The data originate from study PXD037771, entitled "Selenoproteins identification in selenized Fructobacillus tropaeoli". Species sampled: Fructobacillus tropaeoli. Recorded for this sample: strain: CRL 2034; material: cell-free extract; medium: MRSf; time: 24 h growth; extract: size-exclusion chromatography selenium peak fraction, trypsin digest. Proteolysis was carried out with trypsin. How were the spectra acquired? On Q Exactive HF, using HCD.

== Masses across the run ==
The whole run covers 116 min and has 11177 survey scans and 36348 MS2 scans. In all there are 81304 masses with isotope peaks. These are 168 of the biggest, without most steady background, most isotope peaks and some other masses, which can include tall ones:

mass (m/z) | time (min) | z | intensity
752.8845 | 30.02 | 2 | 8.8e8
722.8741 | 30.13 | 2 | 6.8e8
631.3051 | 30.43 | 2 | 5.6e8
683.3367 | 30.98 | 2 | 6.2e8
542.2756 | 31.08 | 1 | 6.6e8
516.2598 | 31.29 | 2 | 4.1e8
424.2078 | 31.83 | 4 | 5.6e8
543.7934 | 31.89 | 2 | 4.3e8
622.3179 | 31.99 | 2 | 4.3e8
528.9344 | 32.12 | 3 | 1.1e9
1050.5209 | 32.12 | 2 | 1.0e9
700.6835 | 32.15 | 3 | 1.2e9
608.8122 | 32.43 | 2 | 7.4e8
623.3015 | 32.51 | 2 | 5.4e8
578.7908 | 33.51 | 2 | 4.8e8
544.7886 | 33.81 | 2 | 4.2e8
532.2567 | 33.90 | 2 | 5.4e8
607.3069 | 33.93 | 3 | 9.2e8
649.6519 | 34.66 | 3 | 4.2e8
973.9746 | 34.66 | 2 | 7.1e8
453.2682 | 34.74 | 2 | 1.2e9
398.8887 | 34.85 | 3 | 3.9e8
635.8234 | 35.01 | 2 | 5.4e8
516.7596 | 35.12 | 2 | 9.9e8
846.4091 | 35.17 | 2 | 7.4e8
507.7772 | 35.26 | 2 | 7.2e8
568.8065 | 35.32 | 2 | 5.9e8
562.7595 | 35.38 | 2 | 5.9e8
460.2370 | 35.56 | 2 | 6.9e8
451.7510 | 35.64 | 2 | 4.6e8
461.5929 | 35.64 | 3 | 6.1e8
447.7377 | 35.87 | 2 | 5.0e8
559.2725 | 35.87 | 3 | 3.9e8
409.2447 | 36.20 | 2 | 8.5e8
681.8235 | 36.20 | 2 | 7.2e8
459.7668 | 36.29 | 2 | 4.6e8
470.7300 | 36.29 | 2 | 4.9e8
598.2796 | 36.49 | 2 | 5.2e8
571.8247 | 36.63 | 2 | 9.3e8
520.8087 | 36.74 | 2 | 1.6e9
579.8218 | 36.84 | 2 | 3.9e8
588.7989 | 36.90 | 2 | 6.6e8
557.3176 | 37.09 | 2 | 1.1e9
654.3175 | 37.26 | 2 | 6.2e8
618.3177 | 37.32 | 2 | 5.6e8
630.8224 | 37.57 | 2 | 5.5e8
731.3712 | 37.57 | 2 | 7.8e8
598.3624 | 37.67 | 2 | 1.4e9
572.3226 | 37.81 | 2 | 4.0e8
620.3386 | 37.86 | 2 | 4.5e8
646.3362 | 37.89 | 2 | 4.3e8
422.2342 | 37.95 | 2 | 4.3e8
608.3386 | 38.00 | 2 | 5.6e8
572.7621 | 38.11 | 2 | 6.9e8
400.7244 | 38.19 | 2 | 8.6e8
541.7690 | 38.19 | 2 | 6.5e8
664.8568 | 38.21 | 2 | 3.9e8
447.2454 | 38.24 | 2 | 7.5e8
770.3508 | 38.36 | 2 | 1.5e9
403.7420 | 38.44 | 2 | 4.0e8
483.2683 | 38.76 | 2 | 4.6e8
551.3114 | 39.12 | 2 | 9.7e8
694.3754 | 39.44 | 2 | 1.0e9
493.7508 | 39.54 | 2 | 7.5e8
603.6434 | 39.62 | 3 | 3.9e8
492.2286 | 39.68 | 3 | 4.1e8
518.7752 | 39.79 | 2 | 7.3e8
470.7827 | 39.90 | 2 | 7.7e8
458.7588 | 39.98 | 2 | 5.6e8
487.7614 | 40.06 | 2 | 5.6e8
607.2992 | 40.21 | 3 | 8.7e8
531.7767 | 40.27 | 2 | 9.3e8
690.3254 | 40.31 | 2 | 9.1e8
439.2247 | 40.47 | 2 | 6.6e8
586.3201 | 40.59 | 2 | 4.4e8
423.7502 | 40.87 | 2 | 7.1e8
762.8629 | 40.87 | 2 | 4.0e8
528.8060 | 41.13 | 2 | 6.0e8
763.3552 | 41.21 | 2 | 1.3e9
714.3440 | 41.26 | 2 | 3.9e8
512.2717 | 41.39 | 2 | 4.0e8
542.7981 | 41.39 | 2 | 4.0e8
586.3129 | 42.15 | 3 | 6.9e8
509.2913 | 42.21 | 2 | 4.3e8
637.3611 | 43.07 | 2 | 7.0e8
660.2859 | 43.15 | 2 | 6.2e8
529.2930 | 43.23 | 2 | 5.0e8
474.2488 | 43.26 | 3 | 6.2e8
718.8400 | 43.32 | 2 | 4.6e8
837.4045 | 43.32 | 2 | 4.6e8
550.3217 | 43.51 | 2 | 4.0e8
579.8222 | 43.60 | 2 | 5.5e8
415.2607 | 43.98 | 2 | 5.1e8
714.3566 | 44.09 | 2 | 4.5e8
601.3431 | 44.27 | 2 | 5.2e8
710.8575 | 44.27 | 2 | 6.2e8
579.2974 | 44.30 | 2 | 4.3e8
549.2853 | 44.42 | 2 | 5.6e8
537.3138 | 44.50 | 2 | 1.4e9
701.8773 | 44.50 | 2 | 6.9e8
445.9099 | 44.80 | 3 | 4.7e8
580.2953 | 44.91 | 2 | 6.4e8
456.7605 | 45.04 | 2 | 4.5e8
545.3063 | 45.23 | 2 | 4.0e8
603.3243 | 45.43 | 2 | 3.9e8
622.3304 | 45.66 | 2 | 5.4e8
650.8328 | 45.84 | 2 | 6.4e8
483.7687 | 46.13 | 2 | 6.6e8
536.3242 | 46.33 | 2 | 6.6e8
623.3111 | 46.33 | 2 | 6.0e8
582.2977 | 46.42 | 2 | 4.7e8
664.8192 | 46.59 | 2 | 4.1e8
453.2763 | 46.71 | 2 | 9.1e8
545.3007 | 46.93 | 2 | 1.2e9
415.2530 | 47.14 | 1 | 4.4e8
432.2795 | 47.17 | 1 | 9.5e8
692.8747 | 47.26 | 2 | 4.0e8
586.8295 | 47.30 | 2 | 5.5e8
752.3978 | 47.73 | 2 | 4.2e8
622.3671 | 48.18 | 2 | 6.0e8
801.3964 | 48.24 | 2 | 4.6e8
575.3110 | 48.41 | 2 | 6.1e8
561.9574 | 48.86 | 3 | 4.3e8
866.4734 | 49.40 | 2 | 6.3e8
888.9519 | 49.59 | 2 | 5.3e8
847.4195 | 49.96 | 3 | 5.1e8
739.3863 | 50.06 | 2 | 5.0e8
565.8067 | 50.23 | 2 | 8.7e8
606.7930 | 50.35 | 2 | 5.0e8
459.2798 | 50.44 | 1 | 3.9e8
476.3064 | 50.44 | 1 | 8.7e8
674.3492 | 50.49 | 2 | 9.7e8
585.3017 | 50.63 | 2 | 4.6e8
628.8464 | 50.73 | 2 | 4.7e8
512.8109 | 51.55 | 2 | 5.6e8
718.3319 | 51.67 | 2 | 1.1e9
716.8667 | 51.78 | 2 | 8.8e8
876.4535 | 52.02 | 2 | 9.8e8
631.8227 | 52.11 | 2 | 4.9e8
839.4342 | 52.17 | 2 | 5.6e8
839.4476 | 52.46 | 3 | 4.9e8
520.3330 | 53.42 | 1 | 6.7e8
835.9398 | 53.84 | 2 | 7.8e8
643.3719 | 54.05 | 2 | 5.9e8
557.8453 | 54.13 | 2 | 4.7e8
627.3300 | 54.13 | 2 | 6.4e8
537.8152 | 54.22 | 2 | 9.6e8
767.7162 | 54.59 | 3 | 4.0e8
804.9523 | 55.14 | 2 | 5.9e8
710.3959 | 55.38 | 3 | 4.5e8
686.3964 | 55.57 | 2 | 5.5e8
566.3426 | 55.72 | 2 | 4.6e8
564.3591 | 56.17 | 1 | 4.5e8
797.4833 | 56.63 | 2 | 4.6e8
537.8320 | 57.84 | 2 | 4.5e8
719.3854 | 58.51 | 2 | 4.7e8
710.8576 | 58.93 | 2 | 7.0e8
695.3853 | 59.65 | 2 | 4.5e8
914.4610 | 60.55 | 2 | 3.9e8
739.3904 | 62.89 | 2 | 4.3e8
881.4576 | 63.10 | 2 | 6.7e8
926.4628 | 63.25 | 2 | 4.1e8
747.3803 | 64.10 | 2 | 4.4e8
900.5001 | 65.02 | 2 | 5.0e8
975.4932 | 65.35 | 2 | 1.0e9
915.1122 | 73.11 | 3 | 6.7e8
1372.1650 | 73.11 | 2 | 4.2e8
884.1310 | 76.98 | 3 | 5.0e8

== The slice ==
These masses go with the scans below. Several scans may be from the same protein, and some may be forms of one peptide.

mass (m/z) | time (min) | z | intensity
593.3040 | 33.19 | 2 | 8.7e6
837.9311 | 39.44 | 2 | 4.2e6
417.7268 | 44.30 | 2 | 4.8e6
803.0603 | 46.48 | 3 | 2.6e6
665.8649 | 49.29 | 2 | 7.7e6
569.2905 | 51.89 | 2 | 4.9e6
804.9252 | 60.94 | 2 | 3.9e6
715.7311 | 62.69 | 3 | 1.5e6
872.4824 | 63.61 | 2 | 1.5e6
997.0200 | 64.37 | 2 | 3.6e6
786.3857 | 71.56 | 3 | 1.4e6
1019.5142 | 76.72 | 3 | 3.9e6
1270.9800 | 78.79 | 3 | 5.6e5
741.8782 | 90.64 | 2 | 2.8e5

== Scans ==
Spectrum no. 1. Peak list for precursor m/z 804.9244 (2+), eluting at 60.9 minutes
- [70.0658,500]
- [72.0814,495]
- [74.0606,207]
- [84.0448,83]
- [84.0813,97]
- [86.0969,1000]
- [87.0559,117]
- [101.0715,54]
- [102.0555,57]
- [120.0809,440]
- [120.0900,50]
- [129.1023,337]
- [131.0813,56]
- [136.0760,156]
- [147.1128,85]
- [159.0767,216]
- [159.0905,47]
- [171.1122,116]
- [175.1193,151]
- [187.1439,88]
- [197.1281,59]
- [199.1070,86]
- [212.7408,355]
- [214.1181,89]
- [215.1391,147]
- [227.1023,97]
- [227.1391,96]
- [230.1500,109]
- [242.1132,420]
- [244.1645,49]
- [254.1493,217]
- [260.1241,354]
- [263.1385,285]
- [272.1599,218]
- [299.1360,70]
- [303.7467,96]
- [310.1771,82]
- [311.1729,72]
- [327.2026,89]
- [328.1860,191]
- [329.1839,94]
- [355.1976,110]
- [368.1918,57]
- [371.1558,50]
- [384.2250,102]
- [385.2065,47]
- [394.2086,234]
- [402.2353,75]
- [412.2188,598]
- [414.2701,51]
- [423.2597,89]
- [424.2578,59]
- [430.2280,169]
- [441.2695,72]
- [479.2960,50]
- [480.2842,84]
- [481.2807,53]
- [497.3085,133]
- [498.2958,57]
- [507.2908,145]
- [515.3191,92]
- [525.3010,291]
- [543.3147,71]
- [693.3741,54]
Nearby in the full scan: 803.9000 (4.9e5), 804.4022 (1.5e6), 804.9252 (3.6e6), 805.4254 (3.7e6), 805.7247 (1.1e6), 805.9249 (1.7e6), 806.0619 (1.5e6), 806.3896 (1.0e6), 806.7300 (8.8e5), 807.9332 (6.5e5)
Best match: TGTLGLPEFGTNFVR - fairly confident
Protein: DNA polymerase III PolC-type (polC, A0A3F3GZY8)
Marked peaks: imm P 70.0658 | imm V 72.0814 | a1 74.0606 | imm E-H2O 84.0448 | imm L/I 86.0969 | imm N 87.0559 | imm E 102.0555 | imm F 120.0809 | a2 131.0813 | b2 159.0767 | int LG 171.1122 | y1 175.1193 | int TL-CO 187.1439 | int TL-H2O 197.1281 | int PE-CO 199.1070 | int TL 215.1391 | int PE 227.1023 | b3-H2O 242.1132 | int GTL-H2O 254.1493 | b3 260.1241 | int GTL 272.1599 | int GTLG 329.1839 | b4-H2O 355.1976 | a5 402.2353 | b5-H2O 412.2188 | b5 430.2280 | a6 515.3191 | b6-H2O 525.3010 | b6 543.3147 | y6 693.3741

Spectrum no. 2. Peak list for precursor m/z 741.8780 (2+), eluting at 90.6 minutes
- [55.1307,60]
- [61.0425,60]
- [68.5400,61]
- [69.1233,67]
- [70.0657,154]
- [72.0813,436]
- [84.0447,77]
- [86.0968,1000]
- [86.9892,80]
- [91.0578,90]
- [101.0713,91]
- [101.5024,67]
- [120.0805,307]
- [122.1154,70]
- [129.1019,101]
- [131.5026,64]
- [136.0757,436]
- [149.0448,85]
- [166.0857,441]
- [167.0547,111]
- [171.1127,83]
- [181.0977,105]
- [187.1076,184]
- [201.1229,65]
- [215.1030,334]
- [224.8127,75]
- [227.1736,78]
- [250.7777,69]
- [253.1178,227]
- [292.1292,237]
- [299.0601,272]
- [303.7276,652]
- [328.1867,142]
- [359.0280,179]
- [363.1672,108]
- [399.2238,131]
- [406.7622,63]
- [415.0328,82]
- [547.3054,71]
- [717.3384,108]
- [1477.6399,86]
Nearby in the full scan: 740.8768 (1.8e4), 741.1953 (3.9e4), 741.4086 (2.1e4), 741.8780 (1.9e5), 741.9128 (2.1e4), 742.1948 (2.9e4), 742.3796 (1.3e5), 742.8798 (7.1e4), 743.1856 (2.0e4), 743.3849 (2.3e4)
Best match: DVLAELQAVYQSF - leaning
Protein: DNA polymerase III PolC-type (polC, A0A3F3GZY8), if the peptide is right
Marked peaks: imm V 72.0813 | imm E-H2O 84.0447 | imm L/I 86.0968 | imm Q 101.0713 | imm F 120.0805 | imm Y 136.0757 | y1 166.0857 | int AV 171.1127 | a2 187.1076 | b2 215.1030 | y2 253.1178 | int YQ 292.1292 | b3 328.1867 | y3-H2O 363.1672 | b4 399.2238

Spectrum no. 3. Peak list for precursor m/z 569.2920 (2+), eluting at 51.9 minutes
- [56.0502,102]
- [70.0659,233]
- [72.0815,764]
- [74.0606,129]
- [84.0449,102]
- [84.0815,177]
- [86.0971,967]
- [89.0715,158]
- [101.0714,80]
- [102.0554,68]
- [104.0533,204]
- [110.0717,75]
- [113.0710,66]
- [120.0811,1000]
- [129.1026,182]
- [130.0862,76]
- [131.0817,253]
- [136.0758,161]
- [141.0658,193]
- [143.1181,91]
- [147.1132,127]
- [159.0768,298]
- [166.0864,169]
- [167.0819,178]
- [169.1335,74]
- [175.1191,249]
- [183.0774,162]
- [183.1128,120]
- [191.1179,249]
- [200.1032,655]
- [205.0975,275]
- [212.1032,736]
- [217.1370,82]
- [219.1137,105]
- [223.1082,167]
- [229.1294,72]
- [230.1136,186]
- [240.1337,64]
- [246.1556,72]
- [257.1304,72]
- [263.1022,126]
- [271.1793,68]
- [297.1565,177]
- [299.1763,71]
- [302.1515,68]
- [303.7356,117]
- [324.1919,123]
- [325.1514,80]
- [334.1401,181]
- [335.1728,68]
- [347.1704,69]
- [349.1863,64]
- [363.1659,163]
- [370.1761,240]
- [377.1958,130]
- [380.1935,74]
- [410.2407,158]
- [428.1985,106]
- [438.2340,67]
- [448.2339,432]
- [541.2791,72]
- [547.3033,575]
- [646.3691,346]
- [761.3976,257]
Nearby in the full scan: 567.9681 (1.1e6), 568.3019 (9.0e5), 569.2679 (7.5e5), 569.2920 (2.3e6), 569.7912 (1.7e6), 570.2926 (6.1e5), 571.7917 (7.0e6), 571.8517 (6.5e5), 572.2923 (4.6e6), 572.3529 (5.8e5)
Best match: ASAFDVVAMAR - confident
Protein: DNA polymerase III PolC-type (polC, A0A3F3GZY8)
Marked peaks: imm V 72.0815 | imm M 104.0533 | imm F 120.0811 | a2 131.0817 | b2-H2O 141.0658 | b2 159.0768 | y1 175.1191 | int AF-CO 191.1179 | b3-H2O 212.1032 | int AF 219.1137 | y2-NH3 229.1294 | b3 230.1136 | y2 246.1556 | int FD 263.1022 | int VAM 302.1515 | int AFD 334.1401 | y3 377.1958 | y4 448.2339 | y5 547.3033 | y6 646.3691

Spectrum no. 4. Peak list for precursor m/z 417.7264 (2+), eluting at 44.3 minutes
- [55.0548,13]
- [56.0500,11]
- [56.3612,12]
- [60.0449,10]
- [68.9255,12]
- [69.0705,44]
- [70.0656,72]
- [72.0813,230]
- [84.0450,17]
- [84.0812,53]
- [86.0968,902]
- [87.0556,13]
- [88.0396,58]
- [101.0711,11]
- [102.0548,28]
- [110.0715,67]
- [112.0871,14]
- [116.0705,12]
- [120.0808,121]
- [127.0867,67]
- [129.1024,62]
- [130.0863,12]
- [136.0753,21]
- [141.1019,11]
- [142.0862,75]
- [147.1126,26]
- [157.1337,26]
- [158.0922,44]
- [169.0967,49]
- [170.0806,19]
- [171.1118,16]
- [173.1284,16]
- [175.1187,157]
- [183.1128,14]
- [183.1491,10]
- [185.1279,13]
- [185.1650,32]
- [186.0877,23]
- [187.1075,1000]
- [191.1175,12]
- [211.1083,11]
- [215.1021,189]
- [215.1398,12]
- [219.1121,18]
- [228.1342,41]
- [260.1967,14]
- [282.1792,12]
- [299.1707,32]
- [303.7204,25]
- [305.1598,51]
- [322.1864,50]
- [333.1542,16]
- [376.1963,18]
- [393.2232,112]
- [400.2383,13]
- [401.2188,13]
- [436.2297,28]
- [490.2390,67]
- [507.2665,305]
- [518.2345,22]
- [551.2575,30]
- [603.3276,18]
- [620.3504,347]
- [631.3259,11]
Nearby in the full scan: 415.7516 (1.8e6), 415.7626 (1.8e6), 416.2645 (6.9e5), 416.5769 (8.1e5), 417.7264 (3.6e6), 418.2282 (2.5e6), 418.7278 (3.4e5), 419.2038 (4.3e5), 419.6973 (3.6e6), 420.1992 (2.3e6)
Best match: DVINAFR - confident
Protein: DNA polymerase III PolC-type (polC, A0A3F3GZY8)
Marked peaks: imm V 72.0813 | imm L/I 86.0968 | imm N 87.0556 | a1 88.0396 | imm R-NH3 112.0871 | imm F 120.0808 | y1-NH3 158.0922 | y1 175.1187 | int NA 186.0877 | a2 187.1075 | int AF-CO 191.1175 | b2 215.1021 | int AF 219.1121 | int IN 228.1342 | int INA 299.1707 | y2-NH3 305.1598 | y2 322.1864 | int NAF 333.1542 | y3-NH3 376.1963 | y3 393.2232 | y4-NH3 490.2390 | y4 507.2665 | y5-NH3 603.3276 | y5 620.3504

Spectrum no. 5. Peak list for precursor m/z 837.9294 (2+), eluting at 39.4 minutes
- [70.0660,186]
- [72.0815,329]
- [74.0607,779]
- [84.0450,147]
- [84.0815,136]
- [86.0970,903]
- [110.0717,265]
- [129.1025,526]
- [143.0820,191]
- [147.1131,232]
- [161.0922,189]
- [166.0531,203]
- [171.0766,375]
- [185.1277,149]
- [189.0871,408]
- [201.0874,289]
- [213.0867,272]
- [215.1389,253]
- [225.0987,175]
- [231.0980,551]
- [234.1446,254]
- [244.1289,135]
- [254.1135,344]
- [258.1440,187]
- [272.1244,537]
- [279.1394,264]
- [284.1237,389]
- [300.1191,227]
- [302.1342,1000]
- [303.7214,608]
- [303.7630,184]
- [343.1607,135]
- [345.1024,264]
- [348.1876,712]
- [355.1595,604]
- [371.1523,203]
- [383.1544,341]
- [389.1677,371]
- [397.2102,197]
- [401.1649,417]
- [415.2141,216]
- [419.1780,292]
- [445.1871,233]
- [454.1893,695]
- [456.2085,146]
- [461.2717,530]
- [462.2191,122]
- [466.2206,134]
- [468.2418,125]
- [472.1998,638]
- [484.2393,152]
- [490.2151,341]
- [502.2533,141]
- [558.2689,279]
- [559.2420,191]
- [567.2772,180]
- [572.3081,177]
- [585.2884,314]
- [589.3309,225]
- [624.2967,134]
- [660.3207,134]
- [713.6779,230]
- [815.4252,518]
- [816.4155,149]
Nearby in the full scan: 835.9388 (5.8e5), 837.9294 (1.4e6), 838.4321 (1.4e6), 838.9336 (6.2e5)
Best match: TSTEALGVTPEQINSK - confident
Protein: DNA polymerase III PolC-type (polC, A0A3F3GZY8)
Marked peaks: imm P 70.0660 | imm V 72.0815 | a1 74.0607 | imm E-H2O 84.0450 | imm K-NH3 84.0815 | imm L/I 86.0970 | y1-H2O 129.1025 | y1 147.1131 | a2 161.0922 | b2-H2O 171.0766 | int AL 185.1277 | b2 189.0871 | int EA 201.0874 | int TE-H2O 213.0867 | int TE 231.0980 | y2 234.1446 | int GVT 258.1440 | b3-H2O 272.1244 | int TEA-H2O 284.1237 | int TEA 302.1342 | y3 348.1876 | int PEQ 355.1595 | int STEA 389.1677 | b4-H2O 401.1649 | b4 419.1780 | int TPEQ 456.2085 | y4 461.2717 | a5 462.2191 | b5-H2O 472.1998 | b5 490.2151 | y5-NH3 572.3081 | b6-H2O 585.2884 | y5 589.3309 | b7 660.3207 | y7 815.4252

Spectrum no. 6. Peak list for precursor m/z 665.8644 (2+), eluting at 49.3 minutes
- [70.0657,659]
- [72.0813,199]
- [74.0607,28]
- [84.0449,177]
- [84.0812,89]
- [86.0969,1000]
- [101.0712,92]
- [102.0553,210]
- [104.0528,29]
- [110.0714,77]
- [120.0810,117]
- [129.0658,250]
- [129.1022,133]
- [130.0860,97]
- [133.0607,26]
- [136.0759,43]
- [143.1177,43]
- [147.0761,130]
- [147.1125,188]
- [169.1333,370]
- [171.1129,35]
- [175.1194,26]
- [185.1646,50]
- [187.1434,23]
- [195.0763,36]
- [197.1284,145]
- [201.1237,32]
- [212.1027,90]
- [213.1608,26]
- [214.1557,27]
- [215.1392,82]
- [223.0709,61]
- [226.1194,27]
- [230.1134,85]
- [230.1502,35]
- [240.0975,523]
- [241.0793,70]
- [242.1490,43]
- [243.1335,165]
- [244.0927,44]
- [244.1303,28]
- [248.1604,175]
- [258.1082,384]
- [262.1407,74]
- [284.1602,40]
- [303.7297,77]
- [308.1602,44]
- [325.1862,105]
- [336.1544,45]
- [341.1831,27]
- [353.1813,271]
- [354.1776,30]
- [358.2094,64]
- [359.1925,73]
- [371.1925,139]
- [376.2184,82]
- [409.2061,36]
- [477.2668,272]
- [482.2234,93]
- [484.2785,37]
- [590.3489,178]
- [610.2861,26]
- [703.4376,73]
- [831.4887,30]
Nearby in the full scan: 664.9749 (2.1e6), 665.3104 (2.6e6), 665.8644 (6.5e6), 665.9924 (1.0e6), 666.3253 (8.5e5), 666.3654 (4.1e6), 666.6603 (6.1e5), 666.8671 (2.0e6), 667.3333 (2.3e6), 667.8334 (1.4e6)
Best match: EQLEQLLTQTK - confident
Protein: DNA polymerase III PolC-type (polC, A0A3F3GZY8)
Marked peaks: imm T 74.0607 | imm E-H2O 84.0449 | imm K-NH3 84.0812 | imm L/I 86.0969 | imm Q 101.0712 | a1 102.0553 | y1-H2O 129.1022 | y1-NH3 130.0860 | y1 147.1125 | int LT-CO 187.1434 | int LT-H2O 197.1284 | int QL-CO 214.1557 | int LT 215.1392 | a2 230.1134 | y2-H2O 230.1502 | b2-H2O 240.0975 | b2-NH3 241.0793 | int QL 242.1490 | int LE 243.1335 | y2 248.1604 | b2 258.1082 | b3-H2O 353.1813 | y3-H2O 358.2094 | y3-NH3 359.1925 | b3 371.1925 | y3 376.2184 | y4 477.2668 | b4-H2O 482.2234 | int LEQL 484.2785 | y5 590.3489 | b5-H2O 610.2861 | y6 703.4376 | y7 831.4887

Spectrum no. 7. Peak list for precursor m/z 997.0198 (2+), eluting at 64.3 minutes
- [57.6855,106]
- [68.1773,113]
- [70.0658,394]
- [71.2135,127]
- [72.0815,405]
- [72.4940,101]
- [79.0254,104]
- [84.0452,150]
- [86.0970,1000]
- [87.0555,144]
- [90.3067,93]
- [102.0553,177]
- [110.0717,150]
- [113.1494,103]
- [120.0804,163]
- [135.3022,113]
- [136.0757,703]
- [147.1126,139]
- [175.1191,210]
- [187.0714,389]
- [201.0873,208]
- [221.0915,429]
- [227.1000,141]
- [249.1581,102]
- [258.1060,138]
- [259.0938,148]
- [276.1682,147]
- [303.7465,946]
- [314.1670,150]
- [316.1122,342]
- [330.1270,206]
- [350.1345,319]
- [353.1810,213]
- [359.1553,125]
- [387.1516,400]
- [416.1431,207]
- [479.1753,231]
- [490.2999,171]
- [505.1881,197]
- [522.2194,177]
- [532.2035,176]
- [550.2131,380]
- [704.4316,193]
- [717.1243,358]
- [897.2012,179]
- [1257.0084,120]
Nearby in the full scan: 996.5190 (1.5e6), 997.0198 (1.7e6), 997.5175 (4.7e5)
Best match: YGEEAISNPVIDTLTLTR via the M+1 peak - fairly confident
Protein: DNA polymerase III PolC-type (polC, A0A3F3GZY8)
Marked peaks: imm P 70.0658 | imm V 72.0815 | imm E-H2O 84.0452 | imm L/I 86.0970 | imm N 87.0555 | imm E 102.0553 | imm Y 136.0757 | y1 175.1191 | int GE 187.0714 | int EA 201.0873 | b2 221.0915 | int EE 259.0938 | y2 276.1682 | int GEE 316.1122 | int EEA 330.1270 | b3 350.1345 | int GEEA 387.1516 | b4 479.1753 | y4 490.2999 | a5 522.2194 | b5-H2O 532.2035 | b5 550.2131 | y6 704.4316

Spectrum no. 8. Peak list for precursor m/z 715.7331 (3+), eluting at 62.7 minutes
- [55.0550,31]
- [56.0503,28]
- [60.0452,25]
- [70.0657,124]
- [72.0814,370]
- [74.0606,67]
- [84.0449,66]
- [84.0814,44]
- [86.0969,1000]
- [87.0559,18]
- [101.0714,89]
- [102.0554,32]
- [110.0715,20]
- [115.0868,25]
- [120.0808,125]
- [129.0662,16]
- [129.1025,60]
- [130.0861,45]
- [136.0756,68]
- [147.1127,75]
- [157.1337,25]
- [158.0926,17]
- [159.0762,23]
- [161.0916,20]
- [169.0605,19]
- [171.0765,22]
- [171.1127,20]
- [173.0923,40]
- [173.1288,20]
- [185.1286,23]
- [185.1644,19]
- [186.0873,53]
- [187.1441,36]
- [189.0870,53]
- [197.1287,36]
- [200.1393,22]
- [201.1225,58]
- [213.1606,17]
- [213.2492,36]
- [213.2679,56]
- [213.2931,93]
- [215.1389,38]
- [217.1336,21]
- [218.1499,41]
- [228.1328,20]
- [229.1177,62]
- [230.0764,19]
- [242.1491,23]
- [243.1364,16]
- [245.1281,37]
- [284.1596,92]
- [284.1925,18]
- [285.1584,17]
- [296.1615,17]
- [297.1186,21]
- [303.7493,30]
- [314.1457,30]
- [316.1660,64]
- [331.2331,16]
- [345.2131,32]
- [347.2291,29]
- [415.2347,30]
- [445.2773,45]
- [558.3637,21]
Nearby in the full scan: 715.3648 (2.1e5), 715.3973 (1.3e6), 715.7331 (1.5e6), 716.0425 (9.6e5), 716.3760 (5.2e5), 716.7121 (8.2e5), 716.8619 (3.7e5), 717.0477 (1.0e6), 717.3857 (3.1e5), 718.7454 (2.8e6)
Best match: TSLPFAVGQQLAASSQINLAK via the M+1 peak - tentative
Protein: DNA polymerase III PolC-type (polC, A0A3F3GZY8), if the peptide is right
Marked peaks: imm S 60.0452 | imm P 70.0657 | imm V 72.0814 | y1(2+) 74.0606 | imm Q-NH3 84.0449 | imm K-NH3 84.0814 | imm L/I 86.0969 | imm N 87.0559 | imm Q 101.0714 | imm F 120.0808 | y1-H2O 129.1025 | y1-NH3 130.0861 | y1 147.1127 | int LA-CO 157.1337 | int GQ-CO 158.0926 | int AS 159.0762 | a2 161.0916 | b2-H2O 171.0765 | int AV 171.1127 | int LA 185.1286 | int GQ 186.0873 | b2 189.0870 | y2-H2O 200.1393 | y2-NH3 201.1225 | int PF-CO 217.1336 | y2 218.1499 | int IN 228.1328 | int QL 242.1491 | int PF 245.1281 | b3-H2O 284.1596 | int VGQ 285.1584 | int GQQ 314.1457 | int PFA 316.1660 | y3 331.2331 | int PFAV 415.2347 | y4 445.2773 | y5 558.3637

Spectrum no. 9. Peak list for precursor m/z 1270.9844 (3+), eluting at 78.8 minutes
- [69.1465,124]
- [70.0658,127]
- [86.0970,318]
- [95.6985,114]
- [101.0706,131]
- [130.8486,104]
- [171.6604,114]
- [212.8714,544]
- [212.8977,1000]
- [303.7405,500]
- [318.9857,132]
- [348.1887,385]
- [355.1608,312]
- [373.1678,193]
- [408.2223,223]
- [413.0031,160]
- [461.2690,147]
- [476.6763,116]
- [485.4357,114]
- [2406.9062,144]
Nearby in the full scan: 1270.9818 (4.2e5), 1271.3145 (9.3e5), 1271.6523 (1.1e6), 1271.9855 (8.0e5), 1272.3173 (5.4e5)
Best match: DLSGIDPQSIPANDPGVLSLFTSTEALGVTPEQINSK - tentative
Protein: DNA polymerase III PolC-type (polC, A0A3F3GZY8), if the peptide is right
Marked peaks: imm P 70.0658 | imm L/I 86.0970 | imm Q 101.0706 | y3 348.1887 | b4-H2O 355.1608 | b4 373.1678 | y7(2+) 408.2223 | y4 461.2690

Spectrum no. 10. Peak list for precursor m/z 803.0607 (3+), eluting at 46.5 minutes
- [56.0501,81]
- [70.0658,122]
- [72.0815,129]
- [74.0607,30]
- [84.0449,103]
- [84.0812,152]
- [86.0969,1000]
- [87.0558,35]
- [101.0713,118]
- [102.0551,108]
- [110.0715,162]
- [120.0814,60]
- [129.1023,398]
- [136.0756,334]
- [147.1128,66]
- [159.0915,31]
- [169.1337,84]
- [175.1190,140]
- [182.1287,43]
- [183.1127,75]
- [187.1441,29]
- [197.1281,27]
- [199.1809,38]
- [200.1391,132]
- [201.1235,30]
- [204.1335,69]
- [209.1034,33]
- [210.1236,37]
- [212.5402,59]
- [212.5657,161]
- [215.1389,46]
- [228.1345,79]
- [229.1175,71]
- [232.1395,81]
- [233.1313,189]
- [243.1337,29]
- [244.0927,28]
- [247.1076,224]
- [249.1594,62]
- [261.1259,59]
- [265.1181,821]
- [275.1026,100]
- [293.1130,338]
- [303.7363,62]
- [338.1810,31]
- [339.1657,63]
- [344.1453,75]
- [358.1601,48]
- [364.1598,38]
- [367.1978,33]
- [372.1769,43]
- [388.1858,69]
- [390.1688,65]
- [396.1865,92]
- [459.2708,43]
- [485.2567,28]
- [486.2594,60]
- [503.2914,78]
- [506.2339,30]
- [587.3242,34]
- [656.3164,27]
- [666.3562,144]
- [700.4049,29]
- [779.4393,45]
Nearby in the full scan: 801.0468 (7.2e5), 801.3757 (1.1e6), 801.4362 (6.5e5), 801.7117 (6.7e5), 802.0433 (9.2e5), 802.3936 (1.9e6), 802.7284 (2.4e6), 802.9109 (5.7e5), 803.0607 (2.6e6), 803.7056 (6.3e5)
Best match: unassigned

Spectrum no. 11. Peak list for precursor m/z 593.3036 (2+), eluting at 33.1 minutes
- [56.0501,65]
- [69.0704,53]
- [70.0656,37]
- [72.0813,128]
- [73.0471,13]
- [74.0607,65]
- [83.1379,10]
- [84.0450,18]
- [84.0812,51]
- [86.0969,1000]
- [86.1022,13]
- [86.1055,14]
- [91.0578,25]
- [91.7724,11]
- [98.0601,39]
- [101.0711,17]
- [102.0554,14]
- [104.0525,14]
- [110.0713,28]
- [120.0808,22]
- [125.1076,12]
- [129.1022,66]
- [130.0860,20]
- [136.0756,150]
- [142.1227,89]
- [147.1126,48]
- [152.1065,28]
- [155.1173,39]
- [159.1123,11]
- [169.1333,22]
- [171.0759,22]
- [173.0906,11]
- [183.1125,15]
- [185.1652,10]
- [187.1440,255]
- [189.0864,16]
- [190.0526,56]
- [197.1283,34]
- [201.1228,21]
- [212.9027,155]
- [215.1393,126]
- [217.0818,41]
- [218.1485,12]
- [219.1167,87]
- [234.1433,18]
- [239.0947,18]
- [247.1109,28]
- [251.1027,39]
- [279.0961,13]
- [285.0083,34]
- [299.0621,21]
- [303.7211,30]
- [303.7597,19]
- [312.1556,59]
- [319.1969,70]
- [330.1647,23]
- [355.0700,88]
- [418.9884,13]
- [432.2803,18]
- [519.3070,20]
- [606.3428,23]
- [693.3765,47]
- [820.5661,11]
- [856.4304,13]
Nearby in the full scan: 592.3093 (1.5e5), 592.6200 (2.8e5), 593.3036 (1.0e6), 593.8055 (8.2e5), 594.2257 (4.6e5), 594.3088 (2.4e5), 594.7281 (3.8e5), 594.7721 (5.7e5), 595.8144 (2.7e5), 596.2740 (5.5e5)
Best match: ITDYSSSITAK - confident
Protein: DNA polymerase III PolC-type (polC, A0A3F3GZY8)
Marked peaks: imm T 74.0607 | imm K-NH3 84.0812 | imm L/I 86.0969 | y1-H2O 129.1022 | y1-NH3 130.0860 | imm Y 136.0756 | y1 147.1126 | int TA 173.0906 | a2 187.1440 | int TD-CO 189.0864 | b2-H2O 197.1283 | y2-NH3 201.1228 | b2 215.1393 | int TD 217.0818 | y2 218.1485 | int YS 251.1027 | int DY 279.0961 | b3-H2O 312.1556 | y3 319.1969 | b3 330.1647 | y4 432.2803 | y5 519.3070 | y6 606.3428 | y7 693.3765 | y8 856.4304

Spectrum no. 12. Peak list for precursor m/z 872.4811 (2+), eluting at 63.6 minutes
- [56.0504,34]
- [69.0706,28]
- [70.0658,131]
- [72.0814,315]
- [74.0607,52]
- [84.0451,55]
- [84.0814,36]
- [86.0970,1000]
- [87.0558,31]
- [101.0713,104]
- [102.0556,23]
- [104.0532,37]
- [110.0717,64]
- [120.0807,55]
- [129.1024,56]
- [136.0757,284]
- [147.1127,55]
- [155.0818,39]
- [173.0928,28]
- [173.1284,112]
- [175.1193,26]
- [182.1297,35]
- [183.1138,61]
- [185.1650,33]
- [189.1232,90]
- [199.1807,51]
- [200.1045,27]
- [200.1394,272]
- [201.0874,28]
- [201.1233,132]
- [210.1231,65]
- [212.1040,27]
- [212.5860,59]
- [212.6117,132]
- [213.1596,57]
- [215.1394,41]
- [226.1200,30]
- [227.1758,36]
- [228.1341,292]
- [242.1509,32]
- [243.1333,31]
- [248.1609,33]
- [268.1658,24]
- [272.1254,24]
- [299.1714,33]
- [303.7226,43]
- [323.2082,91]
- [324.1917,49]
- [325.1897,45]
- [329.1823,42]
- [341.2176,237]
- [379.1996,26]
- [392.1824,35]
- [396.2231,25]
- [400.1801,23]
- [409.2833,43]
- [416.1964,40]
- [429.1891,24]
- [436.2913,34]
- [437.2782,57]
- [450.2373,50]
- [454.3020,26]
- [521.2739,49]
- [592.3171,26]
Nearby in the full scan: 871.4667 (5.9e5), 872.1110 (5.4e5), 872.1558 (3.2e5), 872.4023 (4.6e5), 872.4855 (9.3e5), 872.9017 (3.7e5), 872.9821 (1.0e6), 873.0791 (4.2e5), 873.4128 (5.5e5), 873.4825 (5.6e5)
Best match: QVLIATAMPNLAAAMTK - confident
Protein: DNA polymerase III PolC-type (polC, A0A3F3GZY8)
Marked peaks: imm P 70.0658 | imm V 72.0814 | imm T 74.0607 | imm Q-NH3 84.0451 | imm K-NH3 84.0814 | imm L/I 86.0970 | imm N 87.0558 | a1 101.0713 | imm M 104.0532 | y1-H2O 129.1024 | y1 147.1127 | int AT-H2O 155.0818 | int AT 173.0928 | int VL-CO 185.1650 | int LI-CO 199.1807 | a2 200.1394 | b2-H2O 210.1231 | int PN 212.1040 | int VL 213.1596 | int LI 227.1758 | b2 228.1341 | y2 248.1609 | int NLA 299.1714 | b3-H2O 323.2082 | b3-NH3 324.1917 | int PNL 325.1897 | b3 341.2176 | y3 379.1996 | int PNLA 396.2231 | b4-H2O 436.2913 | b4-NH3 437.2782 | y4 450.2373 | b4 454.3020 | y5 521.2739 | y6 592.3171

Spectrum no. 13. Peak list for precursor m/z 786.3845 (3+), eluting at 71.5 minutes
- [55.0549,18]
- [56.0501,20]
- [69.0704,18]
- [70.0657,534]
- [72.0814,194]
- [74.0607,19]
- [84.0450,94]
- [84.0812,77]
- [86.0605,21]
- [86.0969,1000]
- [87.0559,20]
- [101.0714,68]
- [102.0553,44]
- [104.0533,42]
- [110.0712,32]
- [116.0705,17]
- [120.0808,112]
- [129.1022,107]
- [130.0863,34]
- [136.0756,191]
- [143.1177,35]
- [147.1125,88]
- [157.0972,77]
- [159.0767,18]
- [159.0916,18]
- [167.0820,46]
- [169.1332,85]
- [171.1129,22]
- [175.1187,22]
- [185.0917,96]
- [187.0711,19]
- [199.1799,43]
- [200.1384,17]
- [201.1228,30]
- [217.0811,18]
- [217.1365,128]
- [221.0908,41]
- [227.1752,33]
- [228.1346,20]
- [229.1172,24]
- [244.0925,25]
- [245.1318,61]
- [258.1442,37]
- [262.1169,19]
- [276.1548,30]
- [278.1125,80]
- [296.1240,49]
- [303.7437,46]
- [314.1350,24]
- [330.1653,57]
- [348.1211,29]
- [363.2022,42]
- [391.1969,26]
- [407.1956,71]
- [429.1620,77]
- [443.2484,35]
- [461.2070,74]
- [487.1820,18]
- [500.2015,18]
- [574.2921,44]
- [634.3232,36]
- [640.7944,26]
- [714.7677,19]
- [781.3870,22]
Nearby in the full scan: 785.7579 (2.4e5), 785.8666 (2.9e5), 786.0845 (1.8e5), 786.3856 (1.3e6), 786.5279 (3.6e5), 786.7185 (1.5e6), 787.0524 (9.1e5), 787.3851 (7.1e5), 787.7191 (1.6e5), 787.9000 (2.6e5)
Best match: IMTDLIGYGLPSEDAFNIMEK - fairly confident
Protein: DNA polymerase III PolC-type (polC, A0A3F3GZY8)
Marked peaks: imm P 70.0657 | y1(2+) 74.0607 | imm E-H2O 84.0450 | imm K-NH3 84.0812 | imm L/I 86.0969 | imm N 87.0559 | imm E 102.0553 | imm M 104.0533 | imm F 120.0808 | y1-H2O 129.1022 | y1-NH3 130.0863 | imm Y 136.0756 | int IG-CO 143.1177 | y1 147.1125 | int PS-CO 157.0972 | int DA-CO 159.0767 | int PS-H2O 167.0820 | int IG 171.1129 | int PS 185.0917 | int DA 187.0711 | int LI-CO 199.1799 | int NI-CO 200.1384 | int DL-CO 201.1228 | int TD 217.0811 | a2 217.1365 | int GY 221.0908 | int LI 227.1752 | int NI 228.1346 | int DL 229.1172 | b2 245.1318 | y2-H2O 258.1442 | int FN 262.1169 | y2 276.1548 | int GYG 278.1125 | int PSE-H2O 296.1240 | int PSE 314.1350 | int TDL 330.1653 | int MTD 348.1211 | y6(2+) 391.1969 | y3 407.1956 | int PSED 429.1620 | int TDLI 443.2484 | b4 461.2070 | int PSEDA 500.2015 | b5 574.2921 | y5 634.3232 | y11(2+) 640.7944 | y6 781.3870

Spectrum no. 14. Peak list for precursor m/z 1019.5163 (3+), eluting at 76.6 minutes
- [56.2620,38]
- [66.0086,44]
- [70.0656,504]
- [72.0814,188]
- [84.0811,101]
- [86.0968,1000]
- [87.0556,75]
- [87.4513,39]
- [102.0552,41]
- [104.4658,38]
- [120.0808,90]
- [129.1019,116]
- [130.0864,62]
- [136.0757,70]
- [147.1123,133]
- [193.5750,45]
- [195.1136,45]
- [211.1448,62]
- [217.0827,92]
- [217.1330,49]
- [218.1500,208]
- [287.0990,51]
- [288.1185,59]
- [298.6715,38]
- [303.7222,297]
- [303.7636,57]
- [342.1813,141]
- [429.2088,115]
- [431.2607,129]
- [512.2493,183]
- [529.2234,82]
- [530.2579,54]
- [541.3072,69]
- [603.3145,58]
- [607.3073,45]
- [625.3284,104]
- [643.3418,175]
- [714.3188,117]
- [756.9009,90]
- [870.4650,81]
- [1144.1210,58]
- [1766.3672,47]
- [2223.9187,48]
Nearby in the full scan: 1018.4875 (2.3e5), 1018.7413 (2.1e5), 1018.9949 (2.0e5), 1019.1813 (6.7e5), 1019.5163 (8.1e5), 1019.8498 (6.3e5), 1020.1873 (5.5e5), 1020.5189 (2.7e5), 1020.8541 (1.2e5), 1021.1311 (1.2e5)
Best match: SEATDWVIDGNELIPPFSTIPGLGDNVAK via the M+1 peak - fairly confident
Protein: DNA polymerase III PolC-type (polC, A0A3F3GZY8)
Marked peaks: imm P 70.0656 | imm V 72.0814 | imm K-NH3 84.0811 | imm L/I 86.0968 | imm N 87.0556 | imm E 102.0552 | imm F 120.0808 | y1-H2O 129.1019 | y1-NH3 130.0864 | y1 147.1123 | int PP 195.1136 | int IP 211.1448 | b2 217.0827 | y2 218.1500 | int DGN 287.0990 | b3 288.1185 | int PPF 342.1813 | y4 431.2607 | int PPFST 530.2579 | y6 603.3145 | int PPFSTI 643.3418 | y15(2+) 756.9009 | y9 870.4650

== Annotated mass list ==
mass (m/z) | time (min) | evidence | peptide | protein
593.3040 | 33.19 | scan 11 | ITDYSSSITAK | polC
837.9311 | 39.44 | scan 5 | TSTEALGVTPEQINSK | polC
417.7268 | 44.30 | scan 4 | DVINAFR | polC
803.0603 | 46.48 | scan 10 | unknown | -
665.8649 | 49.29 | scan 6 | EQLEQLLTQTK | polC
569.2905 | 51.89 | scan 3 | ASAFDVVAMAR | polC
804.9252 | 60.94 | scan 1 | TGTLGLPEFGTNFVR | polC
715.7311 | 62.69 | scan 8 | TSLPFAVGQQLAASSQINLAK via the M+1 peak (uncertain) | polC, if the peptide is right
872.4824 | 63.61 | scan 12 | QVLIATAMPNLAAAMTK | polC
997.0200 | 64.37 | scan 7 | YGEEAISNPVIDTLTLTR via the M+1 peak | polC
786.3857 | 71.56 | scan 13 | IMTDLIGYGLPSEDAFNIMEK | polC
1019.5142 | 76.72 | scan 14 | SEATDWVIDGNELIPPFSTIPGLGDNVAK via the M+1 peak | polC
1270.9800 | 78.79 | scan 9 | DLSGIDPQSIPANDPGVLSLFTSTEALGVTPEQINSK (uncertain) | polC, if the peptide is right
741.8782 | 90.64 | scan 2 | DVLAELQAVYQSF (uncertain) | polC, if the peptide is right

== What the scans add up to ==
- Scans 1, 3, 4, 5, 6, 7, 11, 12, 13 and 14: 10 peptides of DNA polymerase III PolC-type (polC, A0A3F3GZY8). These scans cover residues 7-17, 125-141, 259-269, 486-492, 519-536, 1125-1155, 1207-1227, 1297-1307 and 1358-1386 of its 1437 residues. Scans 2, 8 and 9 may belong here too.